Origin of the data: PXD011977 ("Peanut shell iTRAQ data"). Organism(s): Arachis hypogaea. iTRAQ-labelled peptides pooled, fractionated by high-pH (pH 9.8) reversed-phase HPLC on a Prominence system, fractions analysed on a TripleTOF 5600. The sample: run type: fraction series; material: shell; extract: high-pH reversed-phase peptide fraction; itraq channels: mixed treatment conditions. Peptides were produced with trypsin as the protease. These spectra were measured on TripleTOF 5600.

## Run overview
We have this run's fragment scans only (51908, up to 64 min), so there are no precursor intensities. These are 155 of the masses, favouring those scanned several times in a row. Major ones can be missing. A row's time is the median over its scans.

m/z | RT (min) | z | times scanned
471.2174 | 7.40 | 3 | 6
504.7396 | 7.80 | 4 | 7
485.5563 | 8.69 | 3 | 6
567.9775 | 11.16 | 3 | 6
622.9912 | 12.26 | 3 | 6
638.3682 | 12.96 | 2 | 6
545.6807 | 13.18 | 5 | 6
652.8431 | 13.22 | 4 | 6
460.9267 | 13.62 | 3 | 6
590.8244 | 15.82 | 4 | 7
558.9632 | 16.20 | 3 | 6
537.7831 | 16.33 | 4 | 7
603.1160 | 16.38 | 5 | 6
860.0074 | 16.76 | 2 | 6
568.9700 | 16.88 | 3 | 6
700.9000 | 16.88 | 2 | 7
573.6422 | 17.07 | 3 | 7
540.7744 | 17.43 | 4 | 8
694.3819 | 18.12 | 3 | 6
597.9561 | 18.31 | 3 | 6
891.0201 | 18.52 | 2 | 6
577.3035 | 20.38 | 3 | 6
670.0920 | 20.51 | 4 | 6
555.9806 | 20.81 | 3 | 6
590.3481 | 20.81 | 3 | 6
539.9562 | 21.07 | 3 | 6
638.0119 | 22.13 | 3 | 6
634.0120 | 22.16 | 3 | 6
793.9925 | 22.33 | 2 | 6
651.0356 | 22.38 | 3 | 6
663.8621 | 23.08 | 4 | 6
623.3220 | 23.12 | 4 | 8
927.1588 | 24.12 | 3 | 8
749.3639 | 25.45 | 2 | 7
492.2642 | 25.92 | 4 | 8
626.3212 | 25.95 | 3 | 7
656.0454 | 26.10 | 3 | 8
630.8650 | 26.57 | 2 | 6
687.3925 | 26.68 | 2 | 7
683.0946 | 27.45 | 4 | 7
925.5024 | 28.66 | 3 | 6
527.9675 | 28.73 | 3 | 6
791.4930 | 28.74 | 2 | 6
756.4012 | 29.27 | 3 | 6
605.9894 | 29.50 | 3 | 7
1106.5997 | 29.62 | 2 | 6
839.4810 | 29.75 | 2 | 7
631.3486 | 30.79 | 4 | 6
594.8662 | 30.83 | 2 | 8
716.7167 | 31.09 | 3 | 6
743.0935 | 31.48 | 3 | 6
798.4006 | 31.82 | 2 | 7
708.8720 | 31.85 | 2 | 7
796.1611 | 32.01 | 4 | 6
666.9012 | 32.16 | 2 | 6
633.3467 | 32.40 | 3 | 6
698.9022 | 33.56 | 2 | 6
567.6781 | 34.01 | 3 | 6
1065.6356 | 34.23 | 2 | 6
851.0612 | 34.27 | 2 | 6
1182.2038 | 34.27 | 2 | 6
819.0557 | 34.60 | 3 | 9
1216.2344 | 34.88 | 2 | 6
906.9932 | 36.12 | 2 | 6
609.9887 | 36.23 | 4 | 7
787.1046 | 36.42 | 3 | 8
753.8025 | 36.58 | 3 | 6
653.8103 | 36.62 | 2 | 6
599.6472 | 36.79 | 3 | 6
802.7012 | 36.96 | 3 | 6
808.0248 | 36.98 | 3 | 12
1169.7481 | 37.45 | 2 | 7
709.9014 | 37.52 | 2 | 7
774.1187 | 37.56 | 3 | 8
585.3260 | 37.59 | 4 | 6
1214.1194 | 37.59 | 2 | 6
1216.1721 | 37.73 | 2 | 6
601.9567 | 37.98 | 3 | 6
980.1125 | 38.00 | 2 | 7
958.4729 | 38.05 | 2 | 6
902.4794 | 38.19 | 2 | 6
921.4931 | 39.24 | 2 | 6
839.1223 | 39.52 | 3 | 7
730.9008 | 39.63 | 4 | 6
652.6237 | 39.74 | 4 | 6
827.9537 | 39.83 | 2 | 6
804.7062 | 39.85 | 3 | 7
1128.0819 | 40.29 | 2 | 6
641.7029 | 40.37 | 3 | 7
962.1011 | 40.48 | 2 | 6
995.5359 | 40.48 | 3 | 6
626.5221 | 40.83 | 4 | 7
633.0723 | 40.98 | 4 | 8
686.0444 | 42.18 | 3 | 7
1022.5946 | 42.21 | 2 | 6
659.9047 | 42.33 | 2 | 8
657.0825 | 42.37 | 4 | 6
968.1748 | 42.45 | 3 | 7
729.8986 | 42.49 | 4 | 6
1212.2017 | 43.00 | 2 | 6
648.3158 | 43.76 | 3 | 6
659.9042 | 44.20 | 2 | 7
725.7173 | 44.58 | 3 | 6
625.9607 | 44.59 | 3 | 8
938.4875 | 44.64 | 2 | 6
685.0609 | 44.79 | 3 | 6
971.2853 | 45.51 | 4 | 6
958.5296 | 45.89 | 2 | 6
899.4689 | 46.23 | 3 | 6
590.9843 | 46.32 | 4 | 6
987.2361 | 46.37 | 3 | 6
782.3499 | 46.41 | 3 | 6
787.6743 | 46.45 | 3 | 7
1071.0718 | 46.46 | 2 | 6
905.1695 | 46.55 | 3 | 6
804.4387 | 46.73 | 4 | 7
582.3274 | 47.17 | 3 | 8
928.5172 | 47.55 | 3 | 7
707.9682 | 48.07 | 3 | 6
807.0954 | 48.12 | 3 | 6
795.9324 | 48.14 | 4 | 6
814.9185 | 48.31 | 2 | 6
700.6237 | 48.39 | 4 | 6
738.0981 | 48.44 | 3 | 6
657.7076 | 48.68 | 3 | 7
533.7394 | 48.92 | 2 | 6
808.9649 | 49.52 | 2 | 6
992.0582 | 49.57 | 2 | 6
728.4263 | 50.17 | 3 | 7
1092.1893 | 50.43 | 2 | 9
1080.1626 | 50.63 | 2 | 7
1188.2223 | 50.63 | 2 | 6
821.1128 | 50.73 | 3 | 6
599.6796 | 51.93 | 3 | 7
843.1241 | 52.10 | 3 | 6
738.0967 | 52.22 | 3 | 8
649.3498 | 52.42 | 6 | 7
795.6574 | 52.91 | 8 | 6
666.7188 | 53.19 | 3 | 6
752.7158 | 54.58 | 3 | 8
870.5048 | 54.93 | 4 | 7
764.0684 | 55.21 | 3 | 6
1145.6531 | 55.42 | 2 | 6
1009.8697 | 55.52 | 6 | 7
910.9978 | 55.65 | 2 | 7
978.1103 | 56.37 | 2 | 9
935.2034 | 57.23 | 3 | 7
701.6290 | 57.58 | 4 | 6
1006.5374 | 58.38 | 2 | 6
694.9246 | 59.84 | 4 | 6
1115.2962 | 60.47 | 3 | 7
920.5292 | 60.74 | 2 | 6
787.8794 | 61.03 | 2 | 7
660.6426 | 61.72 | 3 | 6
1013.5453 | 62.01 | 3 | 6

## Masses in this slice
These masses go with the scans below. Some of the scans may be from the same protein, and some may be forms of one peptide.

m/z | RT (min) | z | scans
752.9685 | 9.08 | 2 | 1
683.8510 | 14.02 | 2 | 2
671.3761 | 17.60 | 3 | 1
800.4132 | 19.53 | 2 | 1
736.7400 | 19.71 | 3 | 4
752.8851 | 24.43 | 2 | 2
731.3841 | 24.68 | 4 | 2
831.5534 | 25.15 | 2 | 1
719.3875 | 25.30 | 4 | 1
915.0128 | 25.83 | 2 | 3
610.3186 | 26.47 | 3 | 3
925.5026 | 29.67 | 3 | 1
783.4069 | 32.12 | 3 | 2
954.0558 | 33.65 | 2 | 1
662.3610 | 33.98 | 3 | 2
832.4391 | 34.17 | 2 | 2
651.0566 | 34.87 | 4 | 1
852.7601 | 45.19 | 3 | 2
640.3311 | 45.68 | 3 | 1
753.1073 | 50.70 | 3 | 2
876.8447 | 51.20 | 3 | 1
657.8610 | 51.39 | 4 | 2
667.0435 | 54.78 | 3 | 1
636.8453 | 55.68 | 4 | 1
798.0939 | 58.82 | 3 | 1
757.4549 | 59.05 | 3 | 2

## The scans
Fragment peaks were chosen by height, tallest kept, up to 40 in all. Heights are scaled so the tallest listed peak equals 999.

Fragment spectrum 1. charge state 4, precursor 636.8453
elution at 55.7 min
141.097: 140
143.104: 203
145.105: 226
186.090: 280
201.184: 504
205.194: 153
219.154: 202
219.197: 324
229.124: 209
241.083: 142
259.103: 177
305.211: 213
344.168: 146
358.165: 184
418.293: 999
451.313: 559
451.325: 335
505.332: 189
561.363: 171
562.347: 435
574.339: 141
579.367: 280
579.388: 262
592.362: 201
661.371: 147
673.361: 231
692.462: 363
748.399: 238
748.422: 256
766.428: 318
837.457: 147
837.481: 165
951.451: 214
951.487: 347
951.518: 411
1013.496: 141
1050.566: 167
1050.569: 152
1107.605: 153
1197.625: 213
Annotation: y1 +K[iTRAQ8plex] at 451.313 | y2 +Q at 579.367 | y3 +L at 692.462 | b1 +[iTRAQ8plex]-L at 418.293 | b2 +S at 505.332 | b3 +S at 592.362 | b5 +SS at 766.428 | b6 +A at 837.457 | b7 +N at 951.518 | b8 +V at 1050.569 | b9 +G at 1107.605 | y2-18 at 561.363 | y2-17 at 562.347 | b3-18 at 574.339 | b4-18 at 661.371 | b5-18 at 748.422 | tag ion at 305.211
Top candidate: [iTRAQ8plex]-LSSSSANVGQFVEEILQK[iTRAQ8plex]
Estimated confidence: 0.99
Close rivals: -
Protein: YbaK/aminoacyl-tRNA synthetase-associated domain-containing protein (Ahy_A07g033654, A0A445C9R6)

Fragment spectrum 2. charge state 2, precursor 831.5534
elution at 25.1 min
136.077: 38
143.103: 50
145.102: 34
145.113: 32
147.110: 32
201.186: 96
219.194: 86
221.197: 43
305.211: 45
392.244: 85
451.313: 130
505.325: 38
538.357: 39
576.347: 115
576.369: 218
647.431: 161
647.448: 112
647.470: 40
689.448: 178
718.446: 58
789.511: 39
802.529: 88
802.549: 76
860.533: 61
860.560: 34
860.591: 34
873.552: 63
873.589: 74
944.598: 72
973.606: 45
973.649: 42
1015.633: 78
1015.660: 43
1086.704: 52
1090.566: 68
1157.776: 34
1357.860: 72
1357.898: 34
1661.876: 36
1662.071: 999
Annotation: y1 +K[iTRAQ8plex] at 451.313 | y3 +PV at 647.431 | y5 +AA at 789.511 | y6 +A at 860.560 | y7 +I at 973.649 | y8 +I at 1086.704 | y9 +A at 1157.776 | b1 +[iTRAQ8plex]-S at 392.244 | b2 +L at 505.325 | b3 +A at 576.369 | b4 +I at 689.448 | b5 +I at 802.529 | b7 +AA at 944.598 | b8 +A at 1015.633 | precursor at 1662.071 | tag ion at 305.211
Top candidate: [iTRAQ8plex]-SLAIIAAAPVK[iTRAQ8plex]
Estimated confidence: 0.99
Close rivals: -
Protein: Aminopeptidase P N-terminal domain-containing protein (Ahy_A09g044936, A0A445BL65)

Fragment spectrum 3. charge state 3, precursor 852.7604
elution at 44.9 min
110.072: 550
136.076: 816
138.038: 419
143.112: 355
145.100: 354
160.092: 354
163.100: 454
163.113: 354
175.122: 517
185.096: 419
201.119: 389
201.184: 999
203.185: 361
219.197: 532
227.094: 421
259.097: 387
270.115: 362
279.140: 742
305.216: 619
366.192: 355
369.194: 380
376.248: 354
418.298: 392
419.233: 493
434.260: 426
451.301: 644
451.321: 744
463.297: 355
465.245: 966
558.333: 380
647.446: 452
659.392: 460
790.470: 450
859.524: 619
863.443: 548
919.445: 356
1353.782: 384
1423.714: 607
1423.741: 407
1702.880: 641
Annotation: y1 +R at 175.122 | y7 at 919.445 | b6 at 863.443
Top candidate: [iTRAQ8plex]-DGSVEALFSGPSDAVQEMEQR
Estimated confidence: 0.60
Close rivals: [iTRAQ8plex]-LEGMGESEGASEDVRMVSGRR (0.15)
More than one sequence is compatible with the scan.
Protein: acylphosphatase (Ahy_A02g005514, A0A445E6Y8), if the peptide is right

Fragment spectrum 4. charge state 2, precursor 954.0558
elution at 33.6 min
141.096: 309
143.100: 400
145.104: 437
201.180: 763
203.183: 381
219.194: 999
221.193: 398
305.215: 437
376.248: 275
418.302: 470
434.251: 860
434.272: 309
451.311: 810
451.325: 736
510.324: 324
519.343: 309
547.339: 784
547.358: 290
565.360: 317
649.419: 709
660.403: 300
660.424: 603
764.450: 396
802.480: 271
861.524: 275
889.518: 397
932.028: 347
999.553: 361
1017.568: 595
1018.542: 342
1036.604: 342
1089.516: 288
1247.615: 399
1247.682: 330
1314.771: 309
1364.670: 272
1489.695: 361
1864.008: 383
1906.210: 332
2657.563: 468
Annotation: y1 +K[iTRAQ8plex] at 451.325 | y6 at 1018.542 | y8 +TQ at 1247.682 | b1 +[iTRAQ8plex]-E at 434.251 | b2 +L at 547.339 | b3 +I at 660.424 | b5 +TQ at 889.518 | b6 +F at 1036.604 | a2 at 519.343 | tag ion at 305.215
Top candidate: [iTRAQ8plex]-ELITQFTTSMK[iTRAQ8plex]
Estimated confidence: 0.99
Close rivals: -
Protein: Alpha-mannosidase (Ahy_A06g029472, A0A445CTG4)

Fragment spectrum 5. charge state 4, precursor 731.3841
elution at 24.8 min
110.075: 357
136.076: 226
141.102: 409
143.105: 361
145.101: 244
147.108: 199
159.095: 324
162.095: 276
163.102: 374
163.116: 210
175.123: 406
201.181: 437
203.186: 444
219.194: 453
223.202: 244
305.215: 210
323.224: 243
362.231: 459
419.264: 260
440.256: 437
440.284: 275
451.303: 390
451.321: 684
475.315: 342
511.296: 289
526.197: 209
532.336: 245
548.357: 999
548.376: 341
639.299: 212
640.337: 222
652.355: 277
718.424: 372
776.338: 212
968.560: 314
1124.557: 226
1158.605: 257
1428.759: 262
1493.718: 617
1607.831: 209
Annotation: y1 +K[iTRAQ8plex] at 451.321 | y2 +P at 548.376 | b1 +[iTRAQ8plex]-N at 419.264 | b2 +L at 532.336 | b3 +W at 718.424 | b5 +HL at 968.560 | b10 at 1493.718 | b8-18^2 at 652.355 | Imm-W at 159.095 | tag ion at 305.215
Top candidate: [iTRAQ8plex]-NLWHLSHEGDILEDPANEPK[iTRAQ8plex]
Estimated confidence: 0.90
Close rivals: -
Protein: argininosuccinate synthase (Ahy_B04g071220, A0A444ZK96)

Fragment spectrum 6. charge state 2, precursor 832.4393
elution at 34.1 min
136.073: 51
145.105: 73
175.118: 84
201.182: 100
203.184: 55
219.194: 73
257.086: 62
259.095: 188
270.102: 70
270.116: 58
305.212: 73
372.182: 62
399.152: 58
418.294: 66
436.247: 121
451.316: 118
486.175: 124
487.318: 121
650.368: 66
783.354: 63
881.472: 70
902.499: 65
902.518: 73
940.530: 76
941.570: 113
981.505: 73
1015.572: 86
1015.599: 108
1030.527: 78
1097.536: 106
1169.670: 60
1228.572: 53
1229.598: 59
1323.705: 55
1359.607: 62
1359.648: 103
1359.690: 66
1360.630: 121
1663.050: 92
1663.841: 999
Annotation: y1 +R at 175.118 | y7 at 881.472 | y9 +TD at 1097.536 | y10 +M at 1228.572 | b1 +[iTRAQ8plex]-M at 436.247 | b4 +MTD at 783.354 | b6 +VV at 981.505 | Imm-Y at 136.073
Top candidate: [iTRAQ8plex]-MMTDVVPYTFR
Estimated confidence: 0.90
Close rivals: -
Protein: Aminopeptidase P N-terminal domain-containing protein (Ahy_A09g044936, A0A445BL65)

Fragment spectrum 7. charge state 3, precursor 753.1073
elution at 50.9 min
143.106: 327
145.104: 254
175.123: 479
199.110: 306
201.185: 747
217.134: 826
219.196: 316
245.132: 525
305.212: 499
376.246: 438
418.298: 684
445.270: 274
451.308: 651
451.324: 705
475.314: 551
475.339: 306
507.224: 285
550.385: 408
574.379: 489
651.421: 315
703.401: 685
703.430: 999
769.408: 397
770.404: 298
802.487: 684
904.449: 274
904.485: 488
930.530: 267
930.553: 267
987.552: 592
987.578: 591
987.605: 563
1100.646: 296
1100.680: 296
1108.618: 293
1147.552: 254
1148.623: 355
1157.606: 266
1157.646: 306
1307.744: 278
Annotation: y1 +K[iTRAQ8plex] at 451.324 | y2 +V at 550.385 | y3 +T at 651.421 | y7 at 1157.646 | b1 +[iTRAQ8plex]-L at 418.298 | b2 +G at 475.314 | b3 +V at 574.379 | b4 +E at 703.430 | b5 +V at 802.487 | b6 +Q at 930.553 | b7 +G at 987.578 | b8 +L at 1100.646 | PFFD internal at 507.224 | tag ion at 305.212
Top candidate: [iTRAQ8plex]-LGVEVQGLPFFDTVK[iTRAQ8plex]
Estimated confidence: 0.99
Close rivals: -
Protein: Glycine cleavage system P protein (Ahy_A06g030702, A0A445CXA1)

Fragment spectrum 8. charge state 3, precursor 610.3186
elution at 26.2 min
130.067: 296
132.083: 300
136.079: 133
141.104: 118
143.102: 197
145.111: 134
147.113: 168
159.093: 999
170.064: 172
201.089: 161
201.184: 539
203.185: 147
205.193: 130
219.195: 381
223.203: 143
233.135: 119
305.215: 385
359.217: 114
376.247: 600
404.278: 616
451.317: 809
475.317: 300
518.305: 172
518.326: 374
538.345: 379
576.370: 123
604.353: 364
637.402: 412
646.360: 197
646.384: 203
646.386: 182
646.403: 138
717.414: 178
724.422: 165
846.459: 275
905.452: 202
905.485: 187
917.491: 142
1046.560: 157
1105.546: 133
Annotation: y1 +K[iTRAQ8plex] at 451.317 | y2 +S at 538.345 | y3 +W at 724.422 | b1 +[iTRAQ8plex]-A at 376.247 | b2 +V at 475.317 | b3 +E at 604.353 | b5 +WD at 905.452 | b7 +AE at 1105.546 | a3 at 576.370 | Imm-W at 159.093
Top candidate: [iTRAQ8plex]-AVEWDAEWSK[iTRAQ8plex]
Estimated confidence: 0.99
Close rivals: -
Protein: Asparagine synthetase [glutamine-hydrolyzing] (Ahy_B09g098235, A0A444XRE2)

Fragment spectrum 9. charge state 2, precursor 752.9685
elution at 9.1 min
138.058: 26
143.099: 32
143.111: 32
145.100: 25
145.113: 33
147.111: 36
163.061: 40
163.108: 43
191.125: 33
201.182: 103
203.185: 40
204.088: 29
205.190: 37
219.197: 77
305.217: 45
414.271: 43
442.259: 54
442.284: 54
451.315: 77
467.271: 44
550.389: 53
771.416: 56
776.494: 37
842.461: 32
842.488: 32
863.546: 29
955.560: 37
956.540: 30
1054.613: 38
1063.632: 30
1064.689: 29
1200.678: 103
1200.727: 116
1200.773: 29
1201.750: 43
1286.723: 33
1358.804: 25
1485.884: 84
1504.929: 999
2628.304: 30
Annotation: y1 +K[iTRAQ8plex] at 451.315 | y2 +V at 550.389 | y5 +EAI at 863.546 | b4 at 771.416 | b5 +A at 842.461 | b7 +IV at 1054.613 | a1 at 414.271 | precursor at 1504.929
Top candidate: [iTRAQ8plex]-HTVEAIVK[iTRAQ8plex]
Estimated confidence: 0.90
Close rivals: -
Protein: Uricase (Ahy_A02g006963, A0A445EB85)

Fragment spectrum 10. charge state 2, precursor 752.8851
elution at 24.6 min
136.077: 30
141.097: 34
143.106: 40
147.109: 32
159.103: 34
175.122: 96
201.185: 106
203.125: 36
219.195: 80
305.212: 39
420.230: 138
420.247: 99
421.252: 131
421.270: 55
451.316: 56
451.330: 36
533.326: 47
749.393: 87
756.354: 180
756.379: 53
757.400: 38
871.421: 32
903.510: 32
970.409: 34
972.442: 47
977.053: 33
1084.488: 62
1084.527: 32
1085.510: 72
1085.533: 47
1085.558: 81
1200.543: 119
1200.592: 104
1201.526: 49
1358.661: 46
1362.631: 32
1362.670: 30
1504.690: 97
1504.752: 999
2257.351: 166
Annotation: y1 +R at 175.122 | y3 +FV at 421.252 | y6 +YGD at 756.379 | y8 +TD at 972.442 | y9 +I at 1085.533 | b1 +[iTRAQ8plex]-D at 420.247 | b2 +I at 533.326 | b4 +TD at 749.393 | b7 +YGD at 1084.527 | Imm-Y at 136.077
Top candidate: [iTRAQ8plex]-DITDYGDFVR
Estimated confidence: 0.99
Close rivals: -
Protein: tRNA-5-taurinomethyluridine 2-sulfurtransferase (Ahy_A02g009581, A0A445EHG4)

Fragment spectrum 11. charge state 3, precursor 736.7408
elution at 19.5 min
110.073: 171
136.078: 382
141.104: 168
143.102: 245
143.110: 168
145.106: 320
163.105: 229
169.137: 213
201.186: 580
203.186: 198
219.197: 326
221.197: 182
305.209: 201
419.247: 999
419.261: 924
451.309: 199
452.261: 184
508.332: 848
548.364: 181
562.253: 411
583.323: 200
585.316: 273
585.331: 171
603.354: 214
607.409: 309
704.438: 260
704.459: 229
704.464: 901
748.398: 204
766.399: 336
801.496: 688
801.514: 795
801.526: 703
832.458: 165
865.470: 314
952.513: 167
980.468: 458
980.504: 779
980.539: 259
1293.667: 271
Annotation: y1 +K[iTRAQ8plex] at 451.309 | y2 +G at 508.332 | y3 +V at 607.409 | y4 +P at 704.459 | y5 +P at 801.514 | b1 +[iTRAQ8plex]-N at 419.261 | b4 +PSY at 766.399 | b5 +V at 865.470 | b6 +D at 980.504 | b9 +LEA at 1293.667 | b3-18 at 585.331 | b4-18 at 748.398 | PSYVD internal at 562.253 | Imm-Y at 136.078
Top candidate: [iTRAQ8plex]-NPSYVDLEANPPVGK[iTRAQ8plex]
Estimated confidence: 0.99
Close rivals: -
Protein: YbaK/aminoacyl-tRNA synthetase-associated domain-containing protein (Ahy_A07g033654, A0A445C9R6)

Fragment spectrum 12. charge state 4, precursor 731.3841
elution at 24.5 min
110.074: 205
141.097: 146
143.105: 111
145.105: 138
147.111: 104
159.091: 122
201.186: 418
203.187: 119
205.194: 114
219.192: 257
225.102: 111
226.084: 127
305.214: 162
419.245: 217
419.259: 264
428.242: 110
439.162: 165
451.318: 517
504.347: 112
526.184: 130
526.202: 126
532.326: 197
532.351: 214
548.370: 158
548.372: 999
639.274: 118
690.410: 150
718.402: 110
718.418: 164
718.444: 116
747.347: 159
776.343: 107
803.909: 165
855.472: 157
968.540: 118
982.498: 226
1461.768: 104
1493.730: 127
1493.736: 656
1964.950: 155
Same precursor as scan 5 and at about the same time. Shared peaks include that scan's b1, b3, b10, y1 and y2.
Annotation: y1 +K[iTRAQ8plex] at 451.318 | y2 +P at 548.372 | b1 +[iTRAQ8plex]-N at 419.259 | b3 +LW at 718.418 | b4 +H at 855.472 | b4^2 at 428.242 | b10 at 1493.736 | b11^2 +I at 803.909 | b14^2 +LED at 982.498 | b4-18^2 at 419.245 | a2 at 504.347 | precursor^2 at 1461.768 | Imm-H at 110.074 | Imm-W at 159.091 | tag ion at 305.214
Top candidate: [iTRAQ8plex]-NLWHLSHEGDILEDPANEPK[iTRAQ8plex]
Estimated confidence: 0.90
Close rivals: -
Protein: argininosuccinate synthase (Ahy_B04g071220, A0A444ZK96)

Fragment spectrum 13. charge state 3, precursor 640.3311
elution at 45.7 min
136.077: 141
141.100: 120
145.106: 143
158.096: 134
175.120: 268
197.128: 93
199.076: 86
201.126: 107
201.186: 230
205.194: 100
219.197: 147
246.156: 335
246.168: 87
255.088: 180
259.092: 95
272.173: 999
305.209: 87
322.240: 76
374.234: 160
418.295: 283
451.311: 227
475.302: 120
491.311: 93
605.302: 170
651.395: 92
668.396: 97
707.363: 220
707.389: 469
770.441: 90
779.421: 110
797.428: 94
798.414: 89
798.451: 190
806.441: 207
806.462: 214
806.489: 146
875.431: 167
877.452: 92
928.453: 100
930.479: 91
Annotation: none made
Top candidate: not identified

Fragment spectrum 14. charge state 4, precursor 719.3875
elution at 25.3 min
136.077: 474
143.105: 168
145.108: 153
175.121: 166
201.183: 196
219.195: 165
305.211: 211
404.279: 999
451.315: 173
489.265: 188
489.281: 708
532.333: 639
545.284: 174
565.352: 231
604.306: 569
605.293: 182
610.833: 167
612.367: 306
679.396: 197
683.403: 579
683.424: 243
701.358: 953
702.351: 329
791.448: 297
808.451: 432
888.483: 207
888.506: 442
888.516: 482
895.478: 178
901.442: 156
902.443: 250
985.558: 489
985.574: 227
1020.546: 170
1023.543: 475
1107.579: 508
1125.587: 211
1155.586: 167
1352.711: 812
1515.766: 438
Annotation: y1 +K[iTRAQ8plex] at 451.315 | y2 +N at 565.352 | y4 +PE at 791.448 | y5 +P at 888.506 | y6 +P at 985.558 | b1 +[iTRAQ8plex]-V at 404.279 | b3 +HA at 612.367 | b4 +A at 683.424 | b10 at 1125.587 | b12 +LN at 1352.711 | b13 +Y at 1515.766 | b15^2 +LF at 888.483 | b21^2 at 1155.586 | b9-18 at 1020.546 | b10-18 at 1107.579 | b11-18^2 at 610.833 | Imm-Y at 136.077 | tag ion at 305.211
Top candidate: [iTRAQ8plex]-VHAAPGGGSSLNYLFGGPPPENK[iTRAQ8plex]
Estimated confidence: 0.99
Close rivals: -
Protein: Uncharacterized protein (Ahy_A10g047486, A0A445B2P5)

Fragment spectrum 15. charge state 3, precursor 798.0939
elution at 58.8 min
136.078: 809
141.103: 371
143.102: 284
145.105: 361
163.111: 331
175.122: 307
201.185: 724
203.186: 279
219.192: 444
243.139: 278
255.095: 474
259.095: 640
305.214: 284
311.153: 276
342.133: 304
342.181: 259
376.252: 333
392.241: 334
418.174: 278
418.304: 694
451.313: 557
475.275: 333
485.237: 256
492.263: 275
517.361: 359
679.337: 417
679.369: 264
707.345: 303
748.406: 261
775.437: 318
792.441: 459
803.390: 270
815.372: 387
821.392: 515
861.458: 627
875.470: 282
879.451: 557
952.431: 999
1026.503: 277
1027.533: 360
Annotation: y1 +R at 175.122 | y4 +SMV at 492.263 | y7 +SAG at 707.345 | y8 +N at 821.392 | y9 +M at 952.431 | b1 +[iTRAQ8plex]-S at 392.241 | b4 +TGE at 679.369 | b5 +L at 792.441 | y8-18 at 803.390 | b2-18 at 475.275 | b6-18 at 861.458 | tag ion at 305.214
Top candidate: [iTRAQ8plex]-STGELSFLTSLMNSAGSMVR
Estimated confidence: 0.90
Close rivals: -
Protein: SWIM-type domain-containing protein (Ahy_A08g038711, A0A445BUI2)

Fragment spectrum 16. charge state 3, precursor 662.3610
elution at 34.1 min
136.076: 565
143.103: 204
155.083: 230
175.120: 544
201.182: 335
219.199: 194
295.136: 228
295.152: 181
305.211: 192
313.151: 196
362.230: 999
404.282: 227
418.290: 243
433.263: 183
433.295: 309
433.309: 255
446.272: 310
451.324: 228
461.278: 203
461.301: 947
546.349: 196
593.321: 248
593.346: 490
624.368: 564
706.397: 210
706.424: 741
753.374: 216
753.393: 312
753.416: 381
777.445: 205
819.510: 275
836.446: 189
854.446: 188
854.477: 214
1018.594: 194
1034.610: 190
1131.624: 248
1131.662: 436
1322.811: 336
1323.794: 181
Annotation: y1 +R at 175.120 | y4 +TAV at 446.272 | y5 +F at 593.346 | y6 +L at 706.424 | y7 +I at 819.510 | y10 +GGT at 1034.610 | y11 +P at 1131.662 | b1 +[iTRAQ8plex]-G at 362.230 | b2 +V at 461.301 | b3 +Y at 624.368 | b4 +E at 753.416 | b5 +T at 854.446 | b5-18 at 836.446 | a2 at 433.309 | PG internal at 155.083 | TPGG internal at 313.151 | Imm-Y at 136.076 | tag ion at 305.211
Top candidate: [iTRAQ8plex]-GVYETPGGTILFTAVR
Estimated confidence: 0.99
Close rivals: -
Protein: argininosuccinate synthase (Ahy_B04g071220, A0A444ZK96)

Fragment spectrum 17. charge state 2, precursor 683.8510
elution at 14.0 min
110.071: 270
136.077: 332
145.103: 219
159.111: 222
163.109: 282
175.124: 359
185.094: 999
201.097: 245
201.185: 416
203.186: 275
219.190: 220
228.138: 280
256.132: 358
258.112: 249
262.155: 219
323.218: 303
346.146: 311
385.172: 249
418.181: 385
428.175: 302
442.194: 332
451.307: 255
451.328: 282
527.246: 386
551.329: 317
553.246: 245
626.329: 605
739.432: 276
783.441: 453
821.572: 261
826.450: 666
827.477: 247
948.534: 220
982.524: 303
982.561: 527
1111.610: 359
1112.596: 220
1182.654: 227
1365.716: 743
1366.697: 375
Annotation: y2 +SR at 262.155 | y5 +NHI at 626.329 | y6 +L at 739.432 | y7 +S at 826.450 | y9 +GV at 982.561 | y10 +E at 1111.610 | y11 +A at 1182.654 | b2 +[Acetyl]-AA at 185.094 | b3 +A at 256.132 | b4 +E at 385.172 | b5 +G at 442.194 | a3 at 228.138 | AEG internal at 258.112 | Imm-H at 110.071
Top candidate: [Acetyl]-AAAEGVSLNHISR
Estimated confidence: 0.99
Close rivals: -
Protein: VOC domain-containing protein (Ahy_B05g078628, A0A444Z7K7)

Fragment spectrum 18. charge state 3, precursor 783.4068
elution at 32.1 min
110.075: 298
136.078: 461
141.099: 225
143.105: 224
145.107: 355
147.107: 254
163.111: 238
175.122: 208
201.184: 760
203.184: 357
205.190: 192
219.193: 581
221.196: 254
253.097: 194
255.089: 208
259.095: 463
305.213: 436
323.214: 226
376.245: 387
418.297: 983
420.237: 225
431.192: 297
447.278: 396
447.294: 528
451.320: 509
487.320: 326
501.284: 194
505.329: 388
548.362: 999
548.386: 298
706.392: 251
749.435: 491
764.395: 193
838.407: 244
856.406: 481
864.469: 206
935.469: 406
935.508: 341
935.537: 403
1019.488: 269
Annotation: y1 +K[iTRAQ8plex] at 451.320 | y2 +P at 548.362 | y5 +DSN at 864.469 | b1 +[iTRAQ8plex]-L at 418.297 | b2 +S at 505.329 | b4 +PF at 749.435 | b6 +AD at 935.508 | b2-18 at 487.320 | PFAD internal at 431.192 | tag ion at 305.213
Top candidate: [iTRAQ8plex]-LSPFADFADSEDSNPK[iTRAQ8plex]
Estimated confidence: 0.90
Close rivals: -
Protein: NADH:flavin oxidoreductase/NADH oxidase N-terminal domain-containing protein (Ahy_A06g030606, A0A445CWS4)

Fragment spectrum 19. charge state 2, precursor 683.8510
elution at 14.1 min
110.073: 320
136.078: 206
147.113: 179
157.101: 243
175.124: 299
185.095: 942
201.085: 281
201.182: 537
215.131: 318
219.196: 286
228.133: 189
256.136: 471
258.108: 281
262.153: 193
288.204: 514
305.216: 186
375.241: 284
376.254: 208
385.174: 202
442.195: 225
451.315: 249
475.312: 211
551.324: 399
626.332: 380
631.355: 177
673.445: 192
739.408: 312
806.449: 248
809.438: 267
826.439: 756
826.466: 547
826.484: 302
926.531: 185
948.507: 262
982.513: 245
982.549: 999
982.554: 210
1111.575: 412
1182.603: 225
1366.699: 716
The same precursor as scan 17 and at about the same time. Shared peaks include scan 17's b2, b3, b4, b5, y2, y5, y7 and y9.
Annotation: y2 +SR at 262.153 | y3 +I at 375.241 | y5 +NH at 626.332 | y6 +L at 739.408 | y7 +S at 826.466 | y9 +GV at 982.549 | y10 +E at 1111.575 | y11 +A at 1182.603 | b2 +[Acetyl]-AA at 185.095 | b3 +A at 256.136 | b4 +E at 385.174 | b5 +G at 442.195 | y7-17 at 809.438 | a3 at 228.133 | AEG internal at 258.108 | Imm-H at 110.073
Top candidate: [Acetyl]-AAAEGVSLNHISR
Estimated confidence: 0.99
Close rivals: -
Protein: VOC domain-containing protein (Ahy_B05g078628, A0A444Z7K7)

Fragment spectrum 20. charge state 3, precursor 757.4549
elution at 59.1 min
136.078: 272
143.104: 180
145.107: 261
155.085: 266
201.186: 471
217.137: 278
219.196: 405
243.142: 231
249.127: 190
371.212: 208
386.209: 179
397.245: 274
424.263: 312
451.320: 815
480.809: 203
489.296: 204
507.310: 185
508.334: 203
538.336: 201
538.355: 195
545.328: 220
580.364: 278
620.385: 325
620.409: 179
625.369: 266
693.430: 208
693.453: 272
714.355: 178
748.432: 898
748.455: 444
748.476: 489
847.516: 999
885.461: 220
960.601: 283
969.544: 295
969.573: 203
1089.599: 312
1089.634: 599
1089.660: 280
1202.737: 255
Annotation: y1 +K[iTRAQ8plex] at 451.320 | y2 +E at 580.364 | y3 +L at 693.453 | y5 +FE at 969.544 | b2 +[iTRAQ8plex]-TT at 507.310 | b3 +L at 620.385 | b4 +Q at 748.455 | b5 +V at 847.516 | b6 +I at 960.601 | b7 +E at 1089.634 | b8 +L at 1202.737 | b2-18 at 489.296
Top candidate: [iTRAQ8plex]-TTLQVIELVFELEK[iTRAQ8plex]
Estimated confidence: 0.99
Close rivals: -
Protein: Protein SIEVE ELEMENT OCCLUSION B (Ahy_A09g043248, A0A445BHW9)

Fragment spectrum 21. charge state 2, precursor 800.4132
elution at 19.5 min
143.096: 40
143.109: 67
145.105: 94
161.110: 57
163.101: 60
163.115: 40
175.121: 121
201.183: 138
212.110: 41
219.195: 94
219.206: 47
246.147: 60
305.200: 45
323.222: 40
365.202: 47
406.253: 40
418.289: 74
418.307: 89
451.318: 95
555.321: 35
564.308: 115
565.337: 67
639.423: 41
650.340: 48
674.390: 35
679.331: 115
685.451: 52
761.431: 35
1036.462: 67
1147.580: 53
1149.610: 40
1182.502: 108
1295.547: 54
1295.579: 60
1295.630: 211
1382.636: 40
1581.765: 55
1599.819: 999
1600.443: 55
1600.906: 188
Annotation: y1 +R at 175.121 | y10 at 1182.502 | b1 +[iTRAQ8plex]-I at 418.289 | b8 at 1149.610 | precursor at 1599.819
Top candidate: [iTRAQ8plex]-INAMETGQFER
Estimated confidence: 0.35
Close rivals: -
Protein: Uncharacterized protein (Ahy_A06g030077, A0A445CV56), if the peptide is right

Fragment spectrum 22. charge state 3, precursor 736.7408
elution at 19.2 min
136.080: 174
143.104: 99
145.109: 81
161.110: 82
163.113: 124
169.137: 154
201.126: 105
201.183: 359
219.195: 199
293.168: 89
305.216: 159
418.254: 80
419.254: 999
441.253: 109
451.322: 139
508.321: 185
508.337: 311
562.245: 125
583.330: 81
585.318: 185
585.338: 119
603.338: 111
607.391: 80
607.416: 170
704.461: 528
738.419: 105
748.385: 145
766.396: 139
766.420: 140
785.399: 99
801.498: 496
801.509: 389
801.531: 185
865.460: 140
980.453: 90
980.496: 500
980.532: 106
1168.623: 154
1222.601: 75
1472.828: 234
Same precursor as scan 11 and at about the same time. The peaks in common include scan 11's b1, b4, b5, b6, y2, y3, y4 and y5.
Annotation: y1 +K[iTRAQ8plex] at 451.322 | y2 +G at 508.337 | y3 +V at 607.416 | y4 +P at 704.461 | y5 +P at 801.509 | b1 +[iTRAQ8plex]-N at 419.254 | b3 +PS at 603.338 | b4 +Y at 766.396 | b5 +V at 865.460 | b6 +D at 980.496 | b8 +LE at 1222.601 | b3-18 at 585.338 | b4-18 at 748.385 | PSYVD internal at 562.245
Top candidate: [iTRAQ8plex]-NPSYVDLEANPPVGK[iTRAQ8plex]
Estimated confidence: 0.99
Close rivals: -
Protein: YbaK/aminoacyl-tRNA synthetase-associated domain-containing protein (Ahy_A07g033654, A0A445C9R6)

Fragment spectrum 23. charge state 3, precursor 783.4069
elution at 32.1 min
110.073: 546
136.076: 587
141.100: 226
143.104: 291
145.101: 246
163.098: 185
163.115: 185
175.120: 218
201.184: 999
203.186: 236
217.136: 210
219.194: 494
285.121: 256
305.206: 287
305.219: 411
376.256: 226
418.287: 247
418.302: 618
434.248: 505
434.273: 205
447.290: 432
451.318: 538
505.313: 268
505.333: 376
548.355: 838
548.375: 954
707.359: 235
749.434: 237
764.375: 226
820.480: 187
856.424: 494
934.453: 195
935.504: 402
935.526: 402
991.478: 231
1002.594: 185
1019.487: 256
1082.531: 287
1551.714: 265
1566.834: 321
The same precursor as scan 18 and at about the same time. Recurring here: that scan's b1, b2, b6, y1 and y2.
Annotation: y1 +K[iTRAQ8plex] at 451.318 | y2 +P at 548.375 | y4 +SN at 749.434 | b1 +[iTRAQ8plex]-L at 418.302 | b2 +S at 505.333 | b5 +PFA at 820.480 | b6 +D at 935.504
Top candidate: [iTRAQ8plex]-LSPFADFADSEDSNPK[iTRAQ8plex]
Estimated confidence: 0.90
Close rivals: -
Protein: NADH:flavin oxidoreductase/NADH oxidase N-terminal domain-containing protein (Ahy_A06g030606, A0A445CWS4)

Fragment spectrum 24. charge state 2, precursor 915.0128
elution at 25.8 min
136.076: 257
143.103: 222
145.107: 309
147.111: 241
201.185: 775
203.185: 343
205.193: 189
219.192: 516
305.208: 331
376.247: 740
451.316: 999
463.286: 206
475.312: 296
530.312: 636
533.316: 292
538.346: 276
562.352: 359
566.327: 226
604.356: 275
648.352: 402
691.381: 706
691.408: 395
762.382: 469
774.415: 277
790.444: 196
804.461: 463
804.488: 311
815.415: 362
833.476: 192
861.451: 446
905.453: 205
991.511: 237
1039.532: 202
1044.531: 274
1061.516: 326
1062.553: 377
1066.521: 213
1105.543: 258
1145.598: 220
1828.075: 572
Same neutral mass as scan 8, in a different charge state and at about the same time. Shared peaks include that scan's b1, b2, b3, b5, b7, y1 and y2.
Annotation: y1 +K[iTRAQ8plex] at 451.316 | y2 +S at 538.346 | y6 at 1039.532 | b1 +[iTRAQ8plex]-A at 376.247 | b2 +V at 475.312 | b3 +E at 604.356 | b4 +W at 790.444 | b5 +D at 905.453 | b7 +AE at 1105.543 | tag ion at 305.208
Top candidate: [iTRAQ8plex]-AVEWDAEWSK[iTRAQ8plex]
Estimated confidence: 0.99
Close rivals: -
Protein: Asparagine synthetase [glutamine-hydrolyzing] (Ahy_B09g098235, A0A444XRE2)

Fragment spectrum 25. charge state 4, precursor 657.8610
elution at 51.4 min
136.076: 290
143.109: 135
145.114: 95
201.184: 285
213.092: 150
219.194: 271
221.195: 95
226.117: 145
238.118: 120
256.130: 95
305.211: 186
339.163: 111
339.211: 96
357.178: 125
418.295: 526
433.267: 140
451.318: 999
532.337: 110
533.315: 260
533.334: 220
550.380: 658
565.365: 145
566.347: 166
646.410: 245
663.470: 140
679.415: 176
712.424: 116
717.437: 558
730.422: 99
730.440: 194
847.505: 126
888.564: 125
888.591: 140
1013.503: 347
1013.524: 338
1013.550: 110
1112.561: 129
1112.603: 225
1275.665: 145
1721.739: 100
Annotation: y1 +K[iTRAQ8plex] at 451.318 | y2 +D at 566.347 | b1 +[iTRAQ8plex]-Q at 433.267 | b5 at 847.505 | b4-18 at 730.440 | tag ion at 305.211
Top candidate: [iTRAQ8plex]-QTITVLALDNSAMSSLLDK[iTRAQ8plex]
Estimated confidence: 0.60
Close rivals: -
Protein: FAS1 domain-containing protein (Ahy_B07g088926, A0A444YFZ4), if the peptide is right

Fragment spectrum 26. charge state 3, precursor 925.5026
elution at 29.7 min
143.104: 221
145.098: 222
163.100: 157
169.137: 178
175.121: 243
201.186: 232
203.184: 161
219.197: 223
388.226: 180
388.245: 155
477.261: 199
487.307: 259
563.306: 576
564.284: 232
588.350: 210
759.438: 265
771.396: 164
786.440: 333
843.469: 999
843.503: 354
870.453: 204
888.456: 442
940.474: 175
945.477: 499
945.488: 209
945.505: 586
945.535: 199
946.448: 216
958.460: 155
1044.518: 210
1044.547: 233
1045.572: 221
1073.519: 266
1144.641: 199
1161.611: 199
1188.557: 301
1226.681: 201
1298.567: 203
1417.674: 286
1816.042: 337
Annotation: b4 at 771.396 | b5 +V at 870.453
Top candidate: [iTRAQ8plex]-EHAEVEFTVGPIPVDDNIGK[iTRAQ8plex]
Estimated confidence: 0.60
Close rivals: [iTRAQ8plex]-ENHFTGGIPSFFSELSK[iTRAQ8plex]LR (0.05)
More than one sequence is compatible with the scan.
Protein: Alpha-mannosidase (Ahy_A06g029472, A0A445CTG4), if the peptide is right
Likely also present: [iTRAQ8plex]-GNSPVEGVVTLTQDDNGPTTVNVR (3+), giving b3 at 563.306 | y5 at 588.350 | y8 at 843.469 | b7 at 945.488

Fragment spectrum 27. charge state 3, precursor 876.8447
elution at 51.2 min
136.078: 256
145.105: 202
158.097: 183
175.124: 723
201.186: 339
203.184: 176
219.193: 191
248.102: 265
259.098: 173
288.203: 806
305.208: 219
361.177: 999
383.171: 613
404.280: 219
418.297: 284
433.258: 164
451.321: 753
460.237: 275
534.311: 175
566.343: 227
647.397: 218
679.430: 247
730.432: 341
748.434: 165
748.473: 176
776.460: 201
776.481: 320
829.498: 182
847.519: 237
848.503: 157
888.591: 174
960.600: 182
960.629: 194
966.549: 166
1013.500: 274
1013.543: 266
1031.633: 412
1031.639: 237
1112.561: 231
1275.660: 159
Annotation: y1 +K[iTRAQ8plex] at 451.321 | y2 +D at 566.343 | y3 +L at 679.430 | b2 +[iTRAQ8plex]-QT at 534.311 | b3 +I at 647.397 | b5 +TV at 847.519 | b6 +L at 960.600 | b7 +A at 1031.639 | b4-18 at 730.432 | b5-18 at 829.498
Top candidate: [iTRAQ8plex]-QTITVLALDNSAMSSLLDK[iTRAQ8plex]
Estimated confidence: 0.90
Close rivals: -
Protein: FAS1 domain-containing protein (Ahy_B07g088926, A0A444YFZ4)

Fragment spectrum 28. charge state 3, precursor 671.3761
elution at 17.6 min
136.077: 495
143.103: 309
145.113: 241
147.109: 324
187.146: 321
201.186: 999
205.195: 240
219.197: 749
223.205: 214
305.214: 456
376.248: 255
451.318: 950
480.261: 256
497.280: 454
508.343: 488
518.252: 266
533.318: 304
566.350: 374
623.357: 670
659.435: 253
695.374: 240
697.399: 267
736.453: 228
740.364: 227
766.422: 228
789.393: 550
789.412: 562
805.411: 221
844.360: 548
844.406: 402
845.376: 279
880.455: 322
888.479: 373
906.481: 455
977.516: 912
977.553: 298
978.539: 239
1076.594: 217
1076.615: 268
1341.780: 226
Annotation: y1 +K[iTRAQ8plex] at 451.318 | y2 +D at 566.350 | y3 +G at 623.357 | y4 +L at 736.453 | b6 at 906.481 | b7 +A at 977.516 | b8 +V at 1076.594 | b5-18 at 789.412 | b6-18 at 888.479 | tag ion at 305.214
Top candidate: [iTRAQ8plex]-GETQSVAVVTLGDK[iTRAQ8plex]
Estimated confidence: 0.99
Close rivals: -
Protein: polyribonucleotide nucleotidyltransferase (Ahy_A06g029041, A0A445CS80)

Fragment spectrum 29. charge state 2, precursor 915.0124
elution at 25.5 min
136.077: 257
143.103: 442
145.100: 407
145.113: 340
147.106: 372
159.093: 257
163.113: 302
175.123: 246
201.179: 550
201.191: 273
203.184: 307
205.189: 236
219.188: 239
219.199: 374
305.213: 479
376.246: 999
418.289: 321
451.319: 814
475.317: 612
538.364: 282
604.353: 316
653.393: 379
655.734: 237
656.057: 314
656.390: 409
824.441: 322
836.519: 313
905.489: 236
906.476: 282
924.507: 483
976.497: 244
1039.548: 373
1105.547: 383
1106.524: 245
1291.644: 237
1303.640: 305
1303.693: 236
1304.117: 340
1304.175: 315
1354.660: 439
Same precursor as scan 24 and at about the same time. The peaks in common include that scan's b1, b2, b3, b7, y1 and y6.
Annotation: y1 +K[iTRAQ8plex] at 451.319 | y5 at 924.507 | y6 +D at 1039.548 | y8 +EW at 1354.660 | b1 +[iTRAQ8plex]-A at 376.246 | b2 +V at 475.317 | b3 +E at 604.353 | b6 +WDA at 976.497 | b7 +E at 1105.547 | b8 +W at 1291.644 | precursor-17^2 at 906.476 | Imm-W at 159.093 | tag ion at 305.213
Top candidate: [iTRAQ8plex]-AVEWDAEWSK[iTRAQ8plex]
Estimated confidence: 0.99
Close rivals: -
Protein: Asparagine synthetase [glutamine-hydrolyzing] (Ahy_B09g098235, A0A444XRE2)

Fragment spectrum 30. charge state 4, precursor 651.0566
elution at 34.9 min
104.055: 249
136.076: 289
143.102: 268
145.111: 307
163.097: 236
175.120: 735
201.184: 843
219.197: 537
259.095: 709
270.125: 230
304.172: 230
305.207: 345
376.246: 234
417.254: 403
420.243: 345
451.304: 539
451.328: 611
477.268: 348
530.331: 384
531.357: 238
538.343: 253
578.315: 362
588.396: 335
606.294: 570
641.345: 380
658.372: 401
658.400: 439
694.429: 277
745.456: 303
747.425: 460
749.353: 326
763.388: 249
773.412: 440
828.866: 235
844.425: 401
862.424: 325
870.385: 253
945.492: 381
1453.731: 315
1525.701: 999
Annotation: y1 +R at 175.120 | y4 +LIE at 530.331 | y5 +Q at 658.400 | y6 +D at 773.412 | y8 +TA at 945.492 | b1 +[iTRAQ8plex]-D at 420.243 | b2 +G at 477.268 | b3 +E at 606.294 | b11 at 1525.701 | a3 at 578.315 | Imm-M at 104.055
Top candidate: [iTRAQ8plex]-DGEPFDRFEGAMTADQLIER
Estimated confidence: 0.90
Close rivals: -
Protein: Thioredoxin Y1 (Ahy_B09g099340, A0A444XTJ9)

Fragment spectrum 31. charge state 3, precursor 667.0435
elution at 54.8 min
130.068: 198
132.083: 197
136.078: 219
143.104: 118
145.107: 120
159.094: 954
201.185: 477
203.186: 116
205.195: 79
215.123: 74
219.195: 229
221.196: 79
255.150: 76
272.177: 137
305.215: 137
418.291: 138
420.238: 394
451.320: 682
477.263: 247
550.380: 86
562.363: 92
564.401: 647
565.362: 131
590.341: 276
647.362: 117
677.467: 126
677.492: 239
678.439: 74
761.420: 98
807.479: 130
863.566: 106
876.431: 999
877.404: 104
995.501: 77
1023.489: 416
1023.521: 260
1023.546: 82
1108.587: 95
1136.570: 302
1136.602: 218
Annotation: y1 +K[iTRAQ8plex] at 451.320 | y2 +L at 564.401 | y3 +L at 677.492 | y4 +W at 863.566 | y6^2 +FL at 562.363 | b1 +[iTRAQ8plex]-D at 420.238 | b2 +G at 477.263 | b3 +L at 590.341 | b4 +G at 647.362 | b5 +N at 761.420 | b6 +D at 876.431 | b7 +F at 1023.489 | b8 +L at 1136.602 | a8 at 1108.587 | Imm-W at 159.094 | tag ion at 305.215
Top candidate: [iTRAQ8plex]-DGLGNDFLWLLK[iTRAQ8plex]
Estimated confidence: 0.99
Close rivals: -
Protein: Cyclase family protein (Ahy_A09g042167, A0A445BEY7)

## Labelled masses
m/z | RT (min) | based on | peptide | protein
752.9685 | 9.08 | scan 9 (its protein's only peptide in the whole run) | [iTRAQ8plex]-HTVEAIVK[iTRAQ8plex] | Uricase (A0A445EB85) (rests on one peptide)
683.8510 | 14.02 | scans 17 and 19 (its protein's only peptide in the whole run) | [Acetyl]-AAAEGVSLNHISR | VOC domain-containing protein (A0A444Z7K7) (rests on one peptide)
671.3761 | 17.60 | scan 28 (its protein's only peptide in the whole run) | [iTRAQ8plex]-GETQSVAVVTLGDK[iTRAQ8plex] | polyribonucleotide nucleotidyltransferase (A0A445CS80) (rests on one peptide)
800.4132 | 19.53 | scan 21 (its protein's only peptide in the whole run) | [iTRAQ8plex]-INAMETGQFER (only a guess) | Uncharacterized protein (A0A445CV56), if the peptide is right (rests on one peptide)
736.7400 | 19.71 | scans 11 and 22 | [iTRAQ8plex]-NPSYVDLEANPPVGK[iTRAQ8plex] | YbaK/aminoacyl-tRNA synthetase-associated domain-containing protein (A0A445C9R6)
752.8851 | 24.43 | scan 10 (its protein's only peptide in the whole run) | [iTRAQ8plex]-DITDYGDFVR | tRNA-5-taurinomethyluridine 2-sulfurtransferase (A0A445EHG4) (rests on one peptide)
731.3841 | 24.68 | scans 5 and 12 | [iTRAQ8plex]-NLWHLSHEGDILEDPANEPK[iTRAQ8plex] | argininosuccinate synthase (A0A444ZK96)
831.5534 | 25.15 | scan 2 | [iTRAQ8plex]-SLAIIAAAPVK[iTRAQ8plex] | Aminopeptidase P N-terminal domain-containing protein (A0A445BL65)
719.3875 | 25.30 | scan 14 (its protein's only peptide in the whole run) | [iTRAQ8plex]-VHAAPGGGSSLNYLFGGPPPENK[iTRAQ8plex] | Uncharacterized protein (A0A445B2P5) (rests on one peptide)
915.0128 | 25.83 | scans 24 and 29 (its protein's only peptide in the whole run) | [iTRAQ8plex]-AVEWDAEWSK[iTRAQ8plex] | Asparagine synthetase [glutamine-hydrolyzing] (A0A444XRE2) (rests on one peptide)
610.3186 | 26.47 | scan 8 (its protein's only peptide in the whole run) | [iTRAQ8plex]-AVEWDAEWSK[iTRAQ8plex] | Asparagine synthetase [glutamine-hydrolyzing] (A0A444XRE2) (rests on one peptide)
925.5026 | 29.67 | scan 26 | [iTRAQ8plex]-EHAEVEFTVGPIPVDDNIGK[iTRAQ8plex] (uncertain) | Alpha-mannosidase (A0A445CTG4), if the peptide is right
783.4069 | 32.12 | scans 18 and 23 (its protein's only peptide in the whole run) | [iTRAQ8plex]-LSPFADFADSEDSNPK[iTRAQ8plex] | NADH:flavin oxidoreductase/NADH oxidase N-terminal domain-containing protein (A0A445CWS4) (rests on one peptide)
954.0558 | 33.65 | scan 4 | [iTRAQ8plex]-ELITQFTTSMK[iTRAQ8plex] | Alpha-mannosidase (A0A445CTG4)
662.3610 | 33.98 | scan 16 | [iTRAQ8plex]-GVYETPGGTILFTAVR | argininosuccinate synthase (A0A444ZK96)
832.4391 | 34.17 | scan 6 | [iTRAQ8plex]-MMTDVVPYTFR | Aminopeptidase P N-terminal domain-containing protein (A0A445BL65)
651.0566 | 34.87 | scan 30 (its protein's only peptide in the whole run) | [iTRAQ8plex]-DGEPFDRFEGAMTADQLIER | Thioredoxin Y1 (A0A444XTJ9) (rests on one peptide)
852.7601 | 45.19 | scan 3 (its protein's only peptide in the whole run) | [iTRAQ8plex]-DGSVEALFSGPSDAVQEMEQR (uncertain) | acylphosphatase (A0A445E6Y8), if the peptide is right (rests on one peptide)
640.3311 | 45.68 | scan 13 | unknown | -
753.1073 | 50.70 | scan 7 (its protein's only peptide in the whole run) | [iTRAQ8plex]-LGVEVQGLPFFDTVK[iTRAQ8plex] | Glycine cleavage system P protein (A0A445CXA1) (rests on one peptide)
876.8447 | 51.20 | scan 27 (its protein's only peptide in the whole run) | [iTRAQ8plex]-QTITVLALDNSAMSSLLDK[iTRAQ8plex] | FAS1 domain-containing protein (A0A444YFZ4) (rests on one peptide)
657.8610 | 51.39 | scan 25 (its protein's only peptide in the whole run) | [iTRAQ8plex]-QTITVLALDNSAMSSLLDK[iTRAQ8plex] (uncertain) | FAS1 domain-containing protein (A0A444YFZ4), if the peptide is right (rests on one peptide)
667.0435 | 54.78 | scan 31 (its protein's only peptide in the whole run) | [iTRAQ8plex]-DGLGNDFLWLLK[iTRAQ8plex] | Cyclase family protein (A0A445BEY7) (rests on one peptide)
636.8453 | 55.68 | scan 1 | [iTRAQ8plex]-LSSSSANVGQFVEEILQK[iTRAQ8plex] | YbaK/aminoacyl-tRNA synthetase-associated domain-containing protein (A0A445C9R6)
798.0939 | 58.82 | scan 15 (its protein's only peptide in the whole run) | [iTRAQ8plex]-STGELSFLTSLMNSAGSMVR | SWIM-type domain-containing protein (A0A445BUI2) (rests on one peptide)
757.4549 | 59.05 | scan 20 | [iTRAQ8plex]-TTLQVIELVFELEK[iTRAQ8plex] | Protein SIEVE ELEMENT OCCLUSION B (A0A445BHW9)

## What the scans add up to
- Scans 1, 11 and 22: 2 peptides of YbaK/aminoacyl-tRNA synthetase-associated domain-containing protein (Ahy_A07g033654, A0A445C9R6). These scans cover residues 237-251 and 320-337 of its 401 residues.
- Scans 2 and 6: 2 peptides of Aminopeptidase P N-terminal domain-containing protein (Ahy_A09g044936, A0A445BL65). These scans cover residues 77-98 of its 498 residues.
- Scans 5, 12 and 16: 2 peptides of argininosuccinate synthase (Ahy_B04g071220, A0A444ZK96). These scans cover residues 266-285 and 357-372 of its 486 residues.